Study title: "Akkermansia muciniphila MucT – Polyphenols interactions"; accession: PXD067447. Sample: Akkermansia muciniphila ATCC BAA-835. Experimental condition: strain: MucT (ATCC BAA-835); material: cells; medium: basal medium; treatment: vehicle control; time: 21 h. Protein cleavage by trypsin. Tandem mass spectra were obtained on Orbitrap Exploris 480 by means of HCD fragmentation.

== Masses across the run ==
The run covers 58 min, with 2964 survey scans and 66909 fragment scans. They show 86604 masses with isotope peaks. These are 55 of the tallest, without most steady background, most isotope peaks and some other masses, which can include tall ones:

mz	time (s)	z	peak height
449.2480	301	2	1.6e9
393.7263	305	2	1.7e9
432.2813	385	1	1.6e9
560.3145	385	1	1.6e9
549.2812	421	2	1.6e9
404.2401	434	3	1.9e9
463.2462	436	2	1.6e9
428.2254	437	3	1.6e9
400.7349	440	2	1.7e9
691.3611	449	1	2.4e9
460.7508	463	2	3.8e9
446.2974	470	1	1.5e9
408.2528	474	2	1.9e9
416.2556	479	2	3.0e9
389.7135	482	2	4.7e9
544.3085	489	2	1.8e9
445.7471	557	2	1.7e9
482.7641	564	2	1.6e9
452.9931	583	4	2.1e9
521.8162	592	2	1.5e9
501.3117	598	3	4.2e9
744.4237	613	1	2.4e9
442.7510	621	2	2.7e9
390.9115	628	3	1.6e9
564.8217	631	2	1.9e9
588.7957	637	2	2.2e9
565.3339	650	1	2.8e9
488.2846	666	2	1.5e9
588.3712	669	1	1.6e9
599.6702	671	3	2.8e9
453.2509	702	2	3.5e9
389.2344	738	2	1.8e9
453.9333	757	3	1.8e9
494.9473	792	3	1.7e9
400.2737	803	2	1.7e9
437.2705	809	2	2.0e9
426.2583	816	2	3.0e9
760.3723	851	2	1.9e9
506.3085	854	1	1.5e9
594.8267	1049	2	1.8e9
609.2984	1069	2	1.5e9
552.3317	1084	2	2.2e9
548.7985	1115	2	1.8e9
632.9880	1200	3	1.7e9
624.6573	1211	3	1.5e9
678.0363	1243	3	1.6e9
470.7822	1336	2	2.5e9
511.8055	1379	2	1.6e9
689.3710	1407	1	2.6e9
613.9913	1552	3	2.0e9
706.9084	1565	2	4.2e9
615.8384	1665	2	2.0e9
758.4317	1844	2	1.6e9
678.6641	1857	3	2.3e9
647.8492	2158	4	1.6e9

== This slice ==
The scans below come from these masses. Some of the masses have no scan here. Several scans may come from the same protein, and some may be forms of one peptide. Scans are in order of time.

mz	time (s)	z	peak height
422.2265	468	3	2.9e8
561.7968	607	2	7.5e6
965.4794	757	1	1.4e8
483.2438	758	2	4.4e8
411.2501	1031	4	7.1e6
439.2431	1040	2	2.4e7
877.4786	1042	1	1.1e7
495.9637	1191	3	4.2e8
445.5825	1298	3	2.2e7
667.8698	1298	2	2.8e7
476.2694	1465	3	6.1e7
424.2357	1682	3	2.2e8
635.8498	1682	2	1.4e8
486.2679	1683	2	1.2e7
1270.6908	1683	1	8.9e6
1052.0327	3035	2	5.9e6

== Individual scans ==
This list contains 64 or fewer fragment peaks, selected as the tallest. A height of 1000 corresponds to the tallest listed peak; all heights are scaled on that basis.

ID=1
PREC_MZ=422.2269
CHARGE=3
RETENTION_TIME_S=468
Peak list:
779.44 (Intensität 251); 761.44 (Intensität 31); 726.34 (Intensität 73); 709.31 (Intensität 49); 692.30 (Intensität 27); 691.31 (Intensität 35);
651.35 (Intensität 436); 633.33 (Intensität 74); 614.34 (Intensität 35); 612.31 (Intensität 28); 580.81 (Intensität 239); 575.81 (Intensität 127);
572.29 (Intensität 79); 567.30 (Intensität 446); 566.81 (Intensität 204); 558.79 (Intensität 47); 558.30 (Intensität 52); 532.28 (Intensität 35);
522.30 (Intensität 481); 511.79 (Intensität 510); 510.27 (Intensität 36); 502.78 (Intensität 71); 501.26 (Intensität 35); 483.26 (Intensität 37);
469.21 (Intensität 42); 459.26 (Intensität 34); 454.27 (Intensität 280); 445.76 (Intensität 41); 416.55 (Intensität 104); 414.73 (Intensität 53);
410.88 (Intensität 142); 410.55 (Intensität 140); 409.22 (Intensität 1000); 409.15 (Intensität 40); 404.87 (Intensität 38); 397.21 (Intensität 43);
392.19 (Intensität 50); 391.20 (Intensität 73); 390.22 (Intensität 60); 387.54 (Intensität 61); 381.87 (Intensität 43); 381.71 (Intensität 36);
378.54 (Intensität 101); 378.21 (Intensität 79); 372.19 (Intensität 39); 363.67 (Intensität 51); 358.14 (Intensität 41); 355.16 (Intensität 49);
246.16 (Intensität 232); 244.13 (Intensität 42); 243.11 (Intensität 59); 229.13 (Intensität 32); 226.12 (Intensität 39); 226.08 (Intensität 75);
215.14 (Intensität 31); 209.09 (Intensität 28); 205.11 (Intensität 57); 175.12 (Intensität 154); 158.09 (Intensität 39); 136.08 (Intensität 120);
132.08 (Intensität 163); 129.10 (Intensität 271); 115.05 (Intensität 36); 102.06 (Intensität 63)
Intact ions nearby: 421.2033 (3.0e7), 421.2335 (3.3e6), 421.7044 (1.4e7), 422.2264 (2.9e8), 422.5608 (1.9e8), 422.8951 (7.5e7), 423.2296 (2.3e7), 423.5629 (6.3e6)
Interpretation: NQDKKEIYAR (confidence 99%)
Source protein: Verru_Chthon cassette protein A (Amuc_0172, B2ULX2)
Ion assignments: 409.22: y(3); 511.79: y(8)++; 522.30: y(4); 567.30: y(9)-NH3++; 651.35: y(5); 454.27: y(7)++; 779.44: y(6); 246.16: y(2); 566.81: y(9)-H2O++; 175.12: y(1); 575.81: y(9)++; 136.08: Imm-Y; 416.55: parent-NH3+++; 226.08: b(2)-NH3; 633.33: y(5)-H2O; 726.34: b(6)-NH3; 502.78: y(8)-H2O++; 102.06: Imm-E; 390.22: y(6)++; 243.11: b(2); 205.11: y(3)++; 363.67: b(6)-NH3++; 469.21: b(4)-NH3; 244.13: internal DK; 358.14: b(3); 158.09: y(1)-NH3; 372.19: b(6)++; 381.71: y(6)-NH3++; 510.27: b(8)++; 229.13: y(2)-NH3; 761.44: y(6)-H2O

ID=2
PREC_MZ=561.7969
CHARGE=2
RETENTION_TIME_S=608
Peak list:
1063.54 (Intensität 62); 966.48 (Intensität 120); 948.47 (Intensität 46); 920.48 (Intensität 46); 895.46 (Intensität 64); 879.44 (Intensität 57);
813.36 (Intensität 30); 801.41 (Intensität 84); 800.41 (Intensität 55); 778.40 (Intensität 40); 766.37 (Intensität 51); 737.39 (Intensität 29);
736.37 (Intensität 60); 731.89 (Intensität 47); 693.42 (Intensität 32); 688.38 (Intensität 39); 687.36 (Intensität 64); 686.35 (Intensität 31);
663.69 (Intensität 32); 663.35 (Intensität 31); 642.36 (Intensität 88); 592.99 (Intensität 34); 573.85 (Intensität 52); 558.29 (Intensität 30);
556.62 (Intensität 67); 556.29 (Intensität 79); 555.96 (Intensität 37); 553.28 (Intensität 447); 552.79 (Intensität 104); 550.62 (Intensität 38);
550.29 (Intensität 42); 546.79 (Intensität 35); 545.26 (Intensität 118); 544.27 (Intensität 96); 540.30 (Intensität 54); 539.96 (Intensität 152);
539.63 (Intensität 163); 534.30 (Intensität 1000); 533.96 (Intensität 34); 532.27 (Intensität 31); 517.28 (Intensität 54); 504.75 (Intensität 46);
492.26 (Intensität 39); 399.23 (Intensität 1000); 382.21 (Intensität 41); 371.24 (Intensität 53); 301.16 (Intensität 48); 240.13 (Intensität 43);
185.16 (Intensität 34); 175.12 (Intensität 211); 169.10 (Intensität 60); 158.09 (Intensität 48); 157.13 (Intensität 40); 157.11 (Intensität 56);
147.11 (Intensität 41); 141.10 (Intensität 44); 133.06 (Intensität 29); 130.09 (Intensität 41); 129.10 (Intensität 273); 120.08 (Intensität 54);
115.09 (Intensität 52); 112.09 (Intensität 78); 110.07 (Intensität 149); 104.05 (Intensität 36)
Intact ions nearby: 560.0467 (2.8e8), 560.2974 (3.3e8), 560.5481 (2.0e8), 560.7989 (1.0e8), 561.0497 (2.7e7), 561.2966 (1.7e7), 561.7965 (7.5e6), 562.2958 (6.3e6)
Interpretation: RSLSNQNFR via the M+1 peak (confidence 55%) or RSKMMSNIR (confidence 10%)
Source protein: Verru_Chthon cassette protein A (Amuc_0172, B2ULX2), if the peptide is right
Ion assignments (first sequence): 175.12: y(1); 552.79: parent-NH3++; 801.41: b(7) iso1; 112.09: Imm-R-NH3; 687.36: b(6) iso1; 157.11: y(1)-H2O; 800.41: b(7); 120.08: Imm-F; 540.30: b(5)-H2O; 158.09: y(1)-NH3; 686.35: b(6); 558.29: b(5)

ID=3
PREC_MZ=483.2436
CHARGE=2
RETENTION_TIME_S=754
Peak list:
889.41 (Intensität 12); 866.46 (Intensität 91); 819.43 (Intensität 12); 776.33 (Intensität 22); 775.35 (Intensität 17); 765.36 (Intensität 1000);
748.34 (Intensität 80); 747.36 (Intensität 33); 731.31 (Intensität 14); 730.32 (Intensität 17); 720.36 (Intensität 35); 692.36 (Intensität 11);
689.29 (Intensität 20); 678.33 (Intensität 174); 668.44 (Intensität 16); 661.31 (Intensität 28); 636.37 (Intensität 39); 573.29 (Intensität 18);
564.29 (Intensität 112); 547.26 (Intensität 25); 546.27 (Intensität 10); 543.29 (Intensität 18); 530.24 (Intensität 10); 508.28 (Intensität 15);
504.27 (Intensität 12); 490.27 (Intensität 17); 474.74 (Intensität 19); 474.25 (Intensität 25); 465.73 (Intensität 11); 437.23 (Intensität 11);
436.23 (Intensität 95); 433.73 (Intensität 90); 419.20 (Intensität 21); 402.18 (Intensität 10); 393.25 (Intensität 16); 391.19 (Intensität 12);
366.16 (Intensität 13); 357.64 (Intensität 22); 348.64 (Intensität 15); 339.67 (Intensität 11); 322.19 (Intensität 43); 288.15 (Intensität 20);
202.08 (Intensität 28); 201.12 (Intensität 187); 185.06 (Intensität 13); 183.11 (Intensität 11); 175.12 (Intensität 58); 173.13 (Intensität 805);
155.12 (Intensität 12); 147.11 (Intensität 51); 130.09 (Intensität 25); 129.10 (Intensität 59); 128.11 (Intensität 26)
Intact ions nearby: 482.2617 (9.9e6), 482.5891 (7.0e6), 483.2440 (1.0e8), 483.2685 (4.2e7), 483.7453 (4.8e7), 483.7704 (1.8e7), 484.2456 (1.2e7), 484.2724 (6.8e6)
Interpretation: SLSNQNFR (confidence 99%)
Source protein: Verru_Chthon cassette protein A (Amuc_0172, B2ULX2)
Ion assignments: 765.36: y(6); 173.13: a(2); 201.12: b(2); 678.33: y(5); 564.29: y(4); 436.23: y(3); 748.34: y(6)-NH3; 175.12: y(1); 322.19: y(2); 202.08: internal SN; 661.31: y(5)-NH3; 547.26: y(4)-NH3; 419.20: y(3)-NH3; 288.15: b(3); 339.67: y(5)++; 183.11: b(2)-H2O

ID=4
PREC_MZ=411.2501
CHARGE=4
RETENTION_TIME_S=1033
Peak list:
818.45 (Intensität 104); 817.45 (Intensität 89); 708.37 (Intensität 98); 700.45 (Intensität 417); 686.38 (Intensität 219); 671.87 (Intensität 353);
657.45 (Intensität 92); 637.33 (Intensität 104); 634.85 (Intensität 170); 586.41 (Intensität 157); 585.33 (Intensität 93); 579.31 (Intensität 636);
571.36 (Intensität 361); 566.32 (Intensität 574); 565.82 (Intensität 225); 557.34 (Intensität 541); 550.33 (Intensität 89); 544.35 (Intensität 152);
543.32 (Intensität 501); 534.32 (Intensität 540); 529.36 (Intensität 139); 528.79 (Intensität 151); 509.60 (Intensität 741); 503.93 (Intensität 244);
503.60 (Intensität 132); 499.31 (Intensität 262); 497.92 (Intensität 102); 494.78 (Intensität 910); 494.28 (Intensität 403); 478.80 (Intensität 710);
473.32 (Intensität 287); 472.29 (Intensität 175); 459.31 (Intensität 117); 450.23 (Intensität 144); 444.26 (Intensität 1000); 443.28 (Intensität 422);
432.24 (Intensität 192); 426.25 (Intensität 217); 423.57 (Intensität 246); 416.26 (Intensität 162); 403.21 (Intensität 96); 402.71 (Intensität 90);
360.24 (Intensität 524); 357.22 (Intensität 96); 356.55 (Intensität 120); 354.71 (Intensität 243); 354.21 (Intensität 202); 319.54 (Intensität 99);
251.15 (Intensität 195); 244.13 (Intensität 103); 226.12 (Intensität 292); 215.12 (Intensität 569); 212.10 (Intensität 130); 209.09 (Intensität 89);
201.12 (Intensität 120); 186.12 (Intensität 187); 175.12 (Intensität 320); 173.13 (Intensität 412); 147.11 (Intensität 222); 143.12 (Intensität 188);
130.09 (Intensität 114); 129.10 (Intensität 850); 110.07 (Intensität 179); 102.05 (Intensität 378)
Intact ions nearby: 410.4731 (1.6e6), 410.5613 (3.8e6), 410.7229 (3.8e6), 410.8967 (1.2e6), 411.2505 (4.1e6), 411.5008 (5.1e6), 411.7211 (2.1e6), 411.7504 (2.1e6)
Interpretation: RLSSLEAGKNLLGKR (confidence 99%)
Source protein: Verru_Chthon cassette protein A (Amuc_0172, B2ULX2)
Ion assignments: 444.26: b(4); 478.80: y(9)++; 557.34: b(5); 534.32: y(10)-H2O++; 360.24: y(3); 543.32: y(10)++; 443.28: y(8)++; 700.45: y(6); 102.05: Imm-E; 175.12: y(1); 473.32: y(4); 686.38: b(6); 426.25: b(4)-H2O; 416.26: a(4); 586.41: y(5); 528.79: b(10)++; 319.54: y(9)+++; 357.22: b(3); 585.33: b(11)++

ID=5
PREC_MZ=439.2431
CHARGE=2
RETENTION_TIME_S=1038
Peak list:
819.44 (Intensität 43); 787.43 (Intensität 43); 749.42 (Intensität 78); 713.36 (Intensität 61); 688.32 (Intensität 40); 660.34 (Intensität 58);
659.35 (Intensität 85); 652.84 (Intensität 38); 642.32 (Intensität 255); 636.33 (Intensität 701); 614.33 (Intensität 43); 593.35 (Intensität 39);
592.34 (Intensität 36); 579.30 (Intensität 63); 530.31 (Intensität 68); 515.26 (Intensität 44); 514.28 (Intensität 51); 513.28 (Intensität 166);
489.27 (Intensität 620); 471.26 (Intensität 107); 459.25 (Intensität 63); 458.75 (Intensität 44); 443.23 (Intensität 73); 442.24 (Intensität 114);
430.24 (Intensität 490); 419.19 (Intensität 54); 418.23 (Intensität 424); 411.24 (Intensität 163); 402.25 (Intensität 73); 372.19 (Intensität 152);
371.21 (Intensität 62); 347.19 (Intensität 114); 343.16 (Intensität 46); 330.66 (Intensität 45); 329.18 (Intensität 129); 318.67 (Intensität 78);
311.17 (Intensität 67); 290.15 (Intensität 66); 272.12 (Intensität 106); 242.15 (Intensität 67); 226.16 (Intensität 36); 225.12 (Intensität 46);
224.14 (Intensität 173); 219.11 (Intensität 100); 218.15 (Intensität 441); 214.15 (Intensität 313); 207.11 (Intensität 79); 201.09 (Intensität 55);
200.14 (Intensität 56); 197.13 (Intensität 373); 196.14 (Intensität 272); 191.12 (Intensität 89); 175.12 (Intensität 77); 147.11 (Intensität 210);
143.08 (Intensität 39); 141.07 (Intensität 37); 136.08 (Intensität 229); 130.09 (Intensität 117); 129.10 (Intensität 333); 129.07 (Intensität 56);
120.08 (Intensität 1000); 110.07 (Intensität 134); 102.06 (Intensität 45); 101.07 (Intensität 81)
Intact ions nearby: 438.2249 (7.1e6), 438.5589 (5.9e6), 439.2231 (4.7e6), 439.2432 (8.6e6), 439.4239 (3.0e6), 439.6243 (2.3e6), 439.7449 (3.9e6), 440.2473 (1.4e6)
Interpretation: QLFAAEAK (confidence 99%)
Source protein: Verru_Chthon cassette protein A (Amuc_0172, B2ULX2)
Ion assignments: 120.08: Imm-F; 636.33: y(6); 489.27: y(5); 430.24: parent-H2O++; 218.15: y(2); 418.23: y(4); 129.10: y(1)-H2O; 214.15: a(2); 642.32: b(6)-H2O; 147.11: y(1); 224.14: b(2)-H2O; 513.28: b(5)-H2O; 372.19: b(3)-NH3; 329.18: y(3)-H2O; 130.09: y(1)-NH3; 442.24: b(4)-H2O; 347.19: y(3); 471.26: y(5)-H2O; 272.12: internal AAE; 219.11: internal FA; 191.12: internal FA-CO; 101.07: a(1); 749.42: y(7); 318.67: y(6)++; 443.23: b(4)-NH3; 242.15: b(2); 290.15: internal FAA; 371.21: b(3)-H2O; 713.36: b(7)-H2O; 200.14: y(2)-H2O; 201.09: internal AE; 419.19: internal FAAE; 225.12: b(2)-NH3; 343.16: internal AAEA; 102.06: Imm-E; 143.08: internal AA

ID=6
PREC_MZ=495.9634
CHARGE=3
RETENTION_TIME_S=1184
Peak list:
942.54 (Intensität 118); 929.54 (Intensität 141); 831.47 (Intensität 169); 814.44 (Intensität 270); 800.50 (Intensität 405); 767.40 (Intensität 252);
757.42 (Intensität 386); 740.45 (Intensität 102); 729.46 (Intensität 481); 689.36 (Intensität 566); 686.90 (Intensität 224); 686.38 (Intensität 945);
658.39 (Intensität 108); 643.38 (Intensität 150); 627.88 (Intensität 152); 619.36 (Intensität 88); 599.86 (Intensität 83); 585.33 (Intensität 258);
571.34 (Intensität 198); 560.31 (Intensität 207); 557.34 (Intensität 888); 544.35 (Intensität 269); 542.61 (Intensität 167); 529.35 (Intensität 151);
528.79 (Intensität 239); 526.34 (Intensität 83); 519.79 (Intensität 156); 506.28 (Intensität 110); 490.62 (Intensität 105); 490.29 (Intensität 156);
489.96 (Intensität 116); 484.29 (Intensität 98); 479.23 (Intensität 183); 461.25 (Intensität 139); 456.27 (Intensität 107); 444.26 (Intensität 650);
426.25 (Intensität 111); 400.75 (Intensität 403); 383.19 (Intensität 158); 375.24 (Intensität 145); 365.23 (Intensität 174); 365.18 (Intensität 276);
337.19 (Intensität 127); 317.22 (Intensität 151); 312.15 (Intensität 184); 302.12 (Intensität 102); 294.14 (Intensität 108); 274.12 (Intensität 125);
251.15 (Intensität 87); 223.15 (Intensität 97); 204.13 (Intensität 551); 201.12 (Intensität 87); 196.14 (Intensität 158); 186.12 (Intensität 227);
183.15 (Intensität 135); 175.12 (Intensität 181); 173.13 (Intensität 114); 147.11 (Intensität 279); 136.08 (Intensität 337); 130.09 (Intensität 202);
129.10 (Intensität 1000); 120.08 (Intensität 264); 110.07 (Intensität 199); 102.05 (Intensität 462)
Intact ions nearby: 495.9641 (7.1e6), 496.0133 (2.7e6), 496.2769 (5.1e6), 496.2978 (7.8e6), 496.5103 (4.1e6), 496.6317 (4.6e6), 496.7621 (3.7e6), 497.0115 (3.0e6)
Relative to scan 4, this peptide measures about 156.10 Da lighter. Shared peaks include that scan's b(4), b(5), b(6), b(10)++ and b(11)++. Shifted by that mass, divided by the ion's charge: that scan's y(3) to 204.13 (y(2) here), y(4) to 317.22 (y(3) here), y(6) to 544.35 (y(5) here), y(8)++ to 365.23 (y(7)++ here), y(9)++ to 400.75 (y(8)++ here).
Interpretation: RLSSLEAGKNLLGK (confidence 99%)
Source protein: Verru_Chthon cassette protein A (Amuc_0172, B2ULX2)
Ion assignments: 129.10: y(1)-H2O; 686.38: b(6); 557.34: b(5); 444.26: b(4); 204.13: y(2); 729.46: y(7); 102.05: Imm-E; 800.50: y(8); 400.75: y(8)++; 757.42: b(7); 147.11: y(1); 814.44: b(8); 544.35: y(5); 585.33: b(11)++; 528.79: b(10)++; 186.12: y(2)-H2O; 130.09: y(1)-NH3; 365.23: y(7)++; 490.29: parent-H2O+++ iso1; 519.79: b(10)-H2O++; 529.35: a(5); 317.22: y(3); 929.54: y(9); 942.54: b(9); 489.96: parent-H2O+++; 173.13: internal LS-CO; 426.25: b(4)-H2O; 658.39: a(6); 456.27: y(9)-H2O++; 201.12: internal LS

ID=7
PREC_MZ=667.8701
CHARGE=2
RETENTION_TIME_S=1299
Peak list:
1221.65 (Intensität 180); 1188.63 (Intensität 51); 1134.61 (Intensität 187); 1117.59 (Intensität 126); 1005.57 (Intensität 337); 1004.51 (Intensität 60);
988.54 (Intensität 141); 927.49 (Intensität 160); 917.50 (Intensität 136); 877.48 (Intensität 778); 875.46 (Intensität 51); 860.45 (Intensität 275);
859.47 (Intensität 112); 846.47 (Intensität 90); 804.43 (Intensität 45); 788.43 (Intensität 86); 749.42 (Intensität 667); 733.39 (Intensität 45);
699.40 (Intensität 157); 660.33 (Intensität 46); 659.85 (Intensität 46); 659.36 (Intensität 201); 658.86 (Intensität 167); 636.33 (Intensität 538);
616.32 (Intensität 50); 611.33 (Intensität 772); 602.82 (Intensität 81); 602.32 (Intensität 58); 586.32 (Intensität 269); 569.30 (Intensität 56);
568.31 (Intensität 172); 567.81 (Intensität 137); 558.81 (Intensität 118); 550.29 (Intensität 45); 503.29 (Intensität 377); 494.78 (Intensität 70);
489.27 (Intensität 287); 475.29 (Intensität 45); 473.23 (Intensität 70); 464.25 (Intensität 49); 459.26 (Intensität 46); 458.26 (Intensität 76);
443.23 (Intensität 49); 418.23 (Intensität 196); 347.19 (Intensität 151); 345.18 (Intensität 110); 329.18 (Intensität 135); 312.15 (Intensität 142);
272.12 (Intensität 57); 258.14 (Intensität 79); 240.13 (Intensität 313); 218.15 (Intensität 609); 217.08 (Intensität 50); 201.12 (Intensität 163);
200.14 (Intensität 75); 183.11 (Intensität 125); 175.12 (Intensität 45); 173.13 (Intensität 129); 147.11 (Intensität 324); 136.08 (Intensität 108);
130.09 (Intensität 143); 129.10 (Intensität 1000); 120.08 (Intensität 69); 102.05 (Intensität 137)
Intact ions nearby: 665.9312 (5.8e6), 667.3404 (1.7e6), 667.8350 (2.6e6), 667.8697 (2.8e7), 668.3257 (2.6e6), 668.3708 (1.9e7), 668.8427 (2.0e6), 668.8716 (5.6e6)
Relative to scan 5, this peptide measures about 457.25 Da heavier. The peaks in common include that scan's y(1), y(2), y(3), y(4), y(5), y(6) and y(7). Moved by the same mass: that scan's b(2) to 699.40 (b(6) here).
Interpretation: ISEKQLFAAEAK (confidence 99%)
Source protein: Verru_Chthon cassette protein A (Amuc_0172, B2ULX2)
Ion assignments: 129.10: y(1)-H2O; 877.48: y(8); 611.33: y(11)++; 749.42: y(7); 218.15: y(2); 636.33: y(6); 503.29: y(9)++; 1005.57: y(9); 147.11: y(1); 240.13: internal EK-H2O; 489.27: y(5); 860.45: y(8)-NH3; 586.32: b(5); 659.36: parent-H2O++ iso1; 418.23: y(4); 1134.61: y(10); 1221.65: y(11); 568.31: b(5)-H2O; 658.86: parent-H2O++; 201.12: b(2); 699.40: b(6); 347.19: y(3); 130.09: y(1)-NH3; 312.15: b(3)-H2O; 988.54: b(9); 567.81: y(10)++; 102.05: Imm-E; 917.50: b(8); 329.18: y(3)-H2O; 173.13: a(2); 1117.59: b(10); 183.11: b(2)-H2O; 558.81: y(10)-H2O++; 859.47: y(8)-H2O; 345.18: internal SEK; 846.47: b(7); 602.82: y(11)-NH3++; 258.14: internal EK; 458.26: b(4); 200.14: y(2)-H2O; 494.78: b(9)++; 473.23: internal SEKQ; 120.08: Imm-F; 602.32: y(11)-H2O++; 272.12: internal AAE; 569.30: b(5)-NH3; 1188.63: b(11); 217.08: internal SE; 459.26: b(8)++; 550.29: b(10)-H2O++

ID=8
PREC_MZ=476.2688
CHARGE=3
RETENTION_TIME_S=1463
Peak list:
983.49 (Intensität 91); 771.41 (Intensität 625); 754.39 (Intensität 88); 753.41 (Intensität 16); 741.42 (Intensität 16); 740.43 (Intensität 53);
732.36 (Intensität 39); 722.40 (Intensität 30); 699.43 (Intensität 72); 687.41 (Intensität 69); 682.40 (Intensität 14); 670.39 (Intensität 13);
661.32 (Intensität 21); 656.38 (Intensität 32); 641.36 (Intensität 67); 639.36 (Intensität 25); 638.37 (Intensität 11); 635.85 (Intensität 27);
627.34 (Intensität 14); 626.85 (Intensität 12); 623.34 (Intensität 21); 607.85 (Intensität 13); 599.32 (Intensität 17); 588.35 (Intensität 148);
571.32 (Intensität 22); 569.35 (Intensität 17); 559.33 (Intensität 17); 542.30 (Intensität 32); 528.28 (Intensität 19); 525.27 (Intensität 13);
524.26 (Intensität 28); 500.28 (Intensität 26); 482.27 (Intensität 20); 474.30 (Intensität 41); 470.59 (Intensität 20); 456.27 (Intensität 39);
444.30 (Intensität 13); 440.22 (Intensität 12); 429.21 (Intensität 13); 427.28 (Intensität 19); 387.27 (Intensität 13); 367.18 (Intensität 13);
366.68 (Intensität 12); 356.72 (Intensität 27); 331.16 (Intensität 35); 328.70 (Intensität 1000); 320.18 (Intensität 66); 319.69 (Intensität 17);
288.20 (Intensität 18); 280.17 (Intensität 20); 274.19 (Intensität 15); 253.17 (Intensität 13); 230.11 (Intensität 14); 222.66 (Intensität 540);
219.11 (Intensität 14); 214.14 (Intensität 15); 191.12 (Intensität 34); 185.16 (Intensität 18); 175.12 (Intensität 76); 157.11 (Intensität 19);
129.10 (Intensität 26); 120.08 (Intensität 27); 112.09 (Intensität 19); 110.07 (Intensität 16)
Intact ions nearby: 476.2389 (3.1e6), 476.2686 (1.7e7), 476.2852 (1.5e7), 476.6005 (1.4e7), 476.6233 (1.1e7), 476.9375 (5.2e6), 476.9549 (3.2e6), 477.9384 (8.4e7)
Interpretation: RWLISDPDLRR (confidence 99%)
Source protein: Verru_Chthon cassette protein A (Amuc_0172, B2ULX2)
Ion assignments: 328.70: b(5)++; 771.41: b(6); 222.66: y(3)++; 983.49: b(8); 754.39: b(6)-NH3; 175.12: y(1); 320.18: b(5)-NH3++; 456.27: b(3); 656.38: b(5); 542.30: y(4)-NH3; 635.85: y(10)++; 500.28: internal WLIS; 639.36: b(5)-NH3; 280.17: y(4)++; 470.59: parent-NH3+++; 482.27: internal PDLR; 427.28: y(3)-NH3; 157.11: y(1)-H2O; 112.09: Imm-R-NH3; 569.35: b(4); 559.33: y(4); 319.69: b(5)-H2O++; 753.41: b(6)-H2O; 214.14: y(3)-NH3++; 627.34: y(10)-NH3++; 444.30: y(3); 626.85: b(10)++; 638.37: b(5)-H2O
Probable co-eluting peptide: VLKGQDVVNSIVR (3+), giving 274.19: y(2); 387.27: y(3); 474.30: y(4); 588.35: y(5); 641.36: b(6); 687.41: y(6); 740.43: b(7)

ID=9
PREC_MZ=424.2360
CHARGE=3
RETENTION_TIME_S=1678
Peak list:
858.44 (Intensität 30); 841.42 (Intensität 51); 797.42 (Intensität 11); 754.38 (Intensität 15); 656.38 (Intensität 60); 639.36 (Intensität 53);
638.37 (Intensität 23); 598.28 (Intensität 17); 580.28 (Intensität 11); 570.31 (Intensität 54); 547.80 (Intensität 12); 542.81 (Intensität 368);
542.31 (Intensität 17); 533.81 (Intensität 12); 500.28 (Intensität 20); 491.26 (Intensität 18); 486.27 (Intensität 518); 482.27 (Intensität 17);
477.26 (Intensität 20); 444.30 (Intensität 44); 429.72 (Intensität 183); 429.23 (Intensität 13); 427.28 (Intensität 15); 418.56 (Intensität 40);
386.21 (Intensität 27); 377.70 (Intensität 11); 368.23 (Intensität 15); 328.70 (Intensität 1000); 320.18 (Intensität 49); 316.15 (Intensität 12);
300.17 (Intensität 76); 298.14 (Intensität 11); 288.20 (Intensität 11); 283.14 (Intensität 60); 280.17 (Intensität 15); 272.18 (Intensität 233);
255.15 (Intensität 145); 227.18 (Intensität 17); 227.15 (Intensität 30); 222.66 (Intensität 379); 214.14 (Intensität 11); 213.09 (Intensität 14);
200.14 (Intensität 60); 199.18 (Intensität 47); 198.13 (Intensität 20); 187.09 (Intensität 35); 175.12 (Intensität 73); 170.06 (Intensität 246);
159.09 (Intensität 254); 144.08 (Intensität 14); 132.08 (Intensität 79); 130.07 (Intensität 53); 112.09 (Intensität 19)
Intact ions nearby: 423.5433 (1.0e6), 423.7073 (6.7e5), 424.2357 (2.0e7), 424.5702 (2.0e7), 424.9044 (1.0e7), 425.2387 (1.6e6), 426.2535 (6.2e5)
Relative to scan 8, this peptide measures about 156.10 Da lighter. Recurring here: scan 8's y(1), y(3), y(3)++ and y(4)++. Moved by the same mass: that scan's b(3) to 300.17 (b(2) here), b(5) to 500.28 (b(4) here).
Interpretation: WLISDPDLRR (confidence 99%)
Source protein: Verru_Chthon cassette protein A (Amuc_0172, B2ULX2)
Ion assignments: 328.70: y(5)++; 486.27: y(8)++; 222.66: y(3)++; 542.81: y(9)++; 159.09: Imm-W; 272.18: a(2); 429.72: y(7)++; 300.17: b(2); 175.12: y(1); 656.38: y(5); 639.36: y(5)-NH3; 841.42: y(7)-NH3; 320.18: y(5)-NH3++; 444.30: y(3); 418.56: parent-NH3+++; 858.44: y(7); 386.21: y(6)++; 638.37: y(5)-H2O; 500.28: b(4); 477.26: y(8)-H2O++; 112.09: Imm-R-NH3; 542.31: y(4)-NH3; 482.27: b(4)-H2O; 427.28: y(3)-NH3; 754.38: y(6)-NH3; 280.17: y(4)++; 213.09: internal DP; 429.23: internal LISD; 316.15: internal ISD; 533.81: y(9)-H2O++; 377.70: y(6)-NH3++; 298.14: internal ISD-H2O; 214.14: y(3)-NH3++

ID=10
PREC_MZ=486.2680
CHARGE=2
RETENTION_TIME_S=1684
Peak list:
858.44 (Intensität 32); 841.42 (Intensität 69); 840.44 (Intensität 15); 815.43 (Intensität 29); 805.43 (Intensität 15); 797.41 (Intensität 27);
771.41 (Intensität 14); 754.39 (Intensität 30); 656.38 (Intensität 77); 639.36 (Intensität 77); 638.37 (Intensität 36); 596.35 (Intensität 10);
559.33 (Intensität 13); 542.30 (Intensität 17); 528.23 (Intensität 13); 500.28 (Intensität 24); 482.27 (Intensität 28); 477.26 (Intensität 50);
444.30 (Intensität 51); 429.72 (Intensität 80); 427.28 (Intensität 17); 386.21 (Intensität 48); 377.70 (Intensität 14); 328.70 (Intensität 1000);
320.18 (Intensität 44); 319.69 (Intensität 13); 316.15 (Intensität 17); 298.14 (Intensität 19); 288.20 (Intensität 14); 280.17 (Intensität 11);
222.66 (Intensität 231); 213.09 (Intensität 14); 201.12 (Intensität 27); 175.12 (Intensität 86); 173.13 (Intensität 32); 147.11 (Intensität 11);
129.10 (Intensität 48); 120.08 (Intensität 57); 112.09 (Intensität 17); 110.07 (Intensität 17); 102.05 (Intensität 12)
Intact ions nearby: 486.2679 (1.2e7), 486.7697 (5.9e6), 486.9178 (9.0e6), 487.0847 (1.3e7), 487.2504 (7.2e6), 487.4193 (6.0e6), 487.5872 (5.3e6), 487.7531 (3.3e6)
Against scan 9, this peptide measures about 299.16 Da lighter. The two peak together, so the shorter may have broken off the longer in the ion source. Recurring here: that scan's y(1), y(3), y(4)++, y(5), y(5)++, y(6)++, y(7) and y(7)++. Shifted by that mass: scan 9's b(4) to 201.12 (b(2) here).
Interpretation: ISDPDLRR (confidence 99%)
Source protein: Verru_Chthon cassette protein A (Amuc_0172, B2ULX2)
Ion assignments: 328.70: y(5)++; 175.12: y(1); 429.72: y(7)++; 656.38: y(5); 639.36: y(5)-NH3; 841.42: y(7)-NH3; 444.30: y(3); 477.26: parent-H2O++; 386.21: y(6)++; 320.18: y(5)-NH3++; 638.37: y(5)-H2O; 173.13: a(2); 858.44: y(7); 754.39: y(6)-NH3; 482.27: internal PDLR; 797.41: b(7); 201.12: b(2); 298.14: b(3)-H2O; 112.09: Imm-R-NH3; 427.28: y(3)-NH3; 316.15: b(3); 542.30: y(4)-NH3; 840.44: y(7)-H2O; 377.70: y(6)-NH3++; 213.09: internal DP; 771.41: y(6); 528.23: b(5); 559.33: y(4); 319.69: y(5)-H2O++; 280.17: y(4)++

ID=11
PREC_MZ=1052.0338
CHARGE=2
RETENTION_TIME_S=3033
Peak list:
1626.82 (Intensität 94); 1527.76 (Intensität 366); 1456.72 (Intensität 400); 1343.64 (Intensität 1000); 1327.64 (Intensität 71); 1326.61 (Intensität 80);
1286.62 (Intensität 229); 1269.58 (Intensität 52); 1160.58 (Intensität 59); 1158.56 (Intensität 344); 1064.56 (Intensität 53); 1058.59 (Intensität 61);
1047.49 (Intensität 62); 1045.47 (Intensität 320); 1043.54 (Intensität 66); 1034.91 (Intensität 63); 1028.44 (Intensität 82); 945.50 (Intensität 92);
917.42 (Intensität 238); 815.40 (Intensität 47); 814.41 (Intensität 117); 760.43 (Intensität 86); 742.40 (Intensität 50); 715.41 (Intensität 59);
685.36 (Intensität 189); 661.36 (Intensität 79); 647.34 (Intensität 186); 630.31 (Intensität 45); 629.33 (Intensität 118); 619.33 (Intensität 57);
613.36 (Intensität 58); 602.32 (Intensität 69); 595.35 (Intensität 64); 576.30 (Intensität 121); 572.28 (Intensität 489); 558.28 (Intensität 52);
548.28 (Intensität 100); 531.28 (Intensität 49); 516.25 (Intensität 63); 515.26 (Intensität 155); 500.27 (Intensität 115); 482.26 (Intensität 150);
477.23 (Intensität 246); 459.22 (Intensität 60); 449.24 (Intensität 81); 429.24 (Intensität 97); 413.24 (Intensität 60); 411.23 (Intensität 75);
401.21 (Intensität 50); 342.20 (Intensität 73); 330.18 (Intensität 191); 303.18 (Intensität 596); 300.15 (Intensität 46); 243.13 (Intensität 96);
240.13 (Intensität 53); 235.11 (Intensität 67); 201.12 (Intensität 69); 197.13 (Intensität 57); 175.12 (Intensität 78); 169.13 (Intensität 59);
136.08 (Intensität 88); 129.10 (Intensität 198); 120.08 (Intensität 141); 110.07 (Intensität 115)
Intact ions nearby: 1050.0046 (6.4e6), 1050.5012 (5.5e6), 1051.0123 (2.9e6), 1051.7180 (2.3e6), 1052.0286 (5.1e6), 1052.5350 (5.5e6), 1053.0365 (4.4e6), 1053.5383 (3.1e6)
Interpretation: FSLEVALGQLQCELGPDQR (confidence 99%)
Source protein: Verru_Chthon cassette protein A (Amuc_0172, B2ULX2)
Ion assignments: 1343.64: y(12); 303.18: y(2); 572.28: y(5); 1456.72: y(13); 1527.76: y(14); 1158.56: y(10); 1045.47: y(9); 477.23: b(4); 917.42: y(8); 1286.62: y(11); 330.18: b(3)-H2O; 685.36: y(6); 647.34: b(6); 515.26: y(4); 120.08: Imm-F; 576.30: b(5); 629.33: b(6)-H2O; 814.41: y(7); 429.24: internal SLEV; 243.13: internal LE; 1626.82: y(15); 945.50: b(9); 760.43: b(7); 1028.44: y(9)-NH3; 449.24: a(4); 1326.61: y(12)-NH3; 175.12: y(1); 342.20: internal LEV; 201.12: internal SL; 235.11: b(2); 1058.59: b(10); 459.22: b(4)-H2O; 413.24: internal LEVA

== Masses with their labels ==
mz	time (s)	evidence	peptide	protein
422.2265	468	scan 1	NQDKKEIYAR	Verru_Chthon cassette protein A (B2ULX2)
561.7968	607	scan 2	RSLSNQNFR via the M+1 peak (uncertain)	Verru_Chthon cassette protein A (B2ULX2), if the peptide is right
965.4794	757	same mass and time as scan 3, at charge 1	SLSNQNFR	Verru_Chthon cassette protein A (B2ULX2)
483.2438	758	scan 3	SLSNQNFR	Verru_Chthon cassette protein A (B2ULX2)
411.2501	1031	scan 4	RLSSLEAGKNLLGKR	Verru_Chthon cassette protein A (B2ULX2)
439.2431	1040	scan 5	QLFAAEAK	Verru_Chthon cassette protein A (B2ULX2)
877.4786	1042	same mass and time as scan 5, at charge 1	QLFAAEAK	Verru_Chthon cassette protein A (B2ULX2)
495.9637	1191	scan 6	RLSSLEAGKNLLGK	Verru_Chthon cassette protein A (B2ULX2)
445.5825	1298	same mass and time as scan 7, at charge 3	ISEKQLFAAEAK	Verru_Chthon cassette protein A (B2ULX2)
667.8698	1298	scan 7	ISEKQLFAAEAK	Verru_Chthon cassette protein A (B2ULX2)
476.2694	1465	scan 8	RWLISDPDLRR	Verru_Chthon cassette protein A (B2ULX2)
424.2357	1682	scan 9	WLISDPDLRR	Verru_Chthon cassette protein A (B2ULX2)
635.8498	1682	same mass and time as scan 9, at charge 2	WLISDPDLRR	Verru_Chthon cassette protein A (B2ULX2)
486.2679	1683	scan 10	ISDPDLRR	Verru_Chthon cassette protein A (B2ULX2)
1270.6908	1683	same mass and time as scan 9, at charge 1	WLISDPDLRR	Verru_Chthon cassette protein A (B2ULX2)
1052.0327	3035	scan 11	FSLEVALGQLQCELGPDQR	Verru_Chthon cassette protein A (B2ULX2)

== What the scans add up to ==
- Scans 1, 3, 4, 5, 6, 7, 8, 9, 10 and 11: 10 peptides of Verru_Chthon cassette protein A (Amuc_0172, B2ULX2). These scans cover residues 47-58, 63-81, 136-168 and 186-195 of its 1299 residues. Scan 2 may belong here too.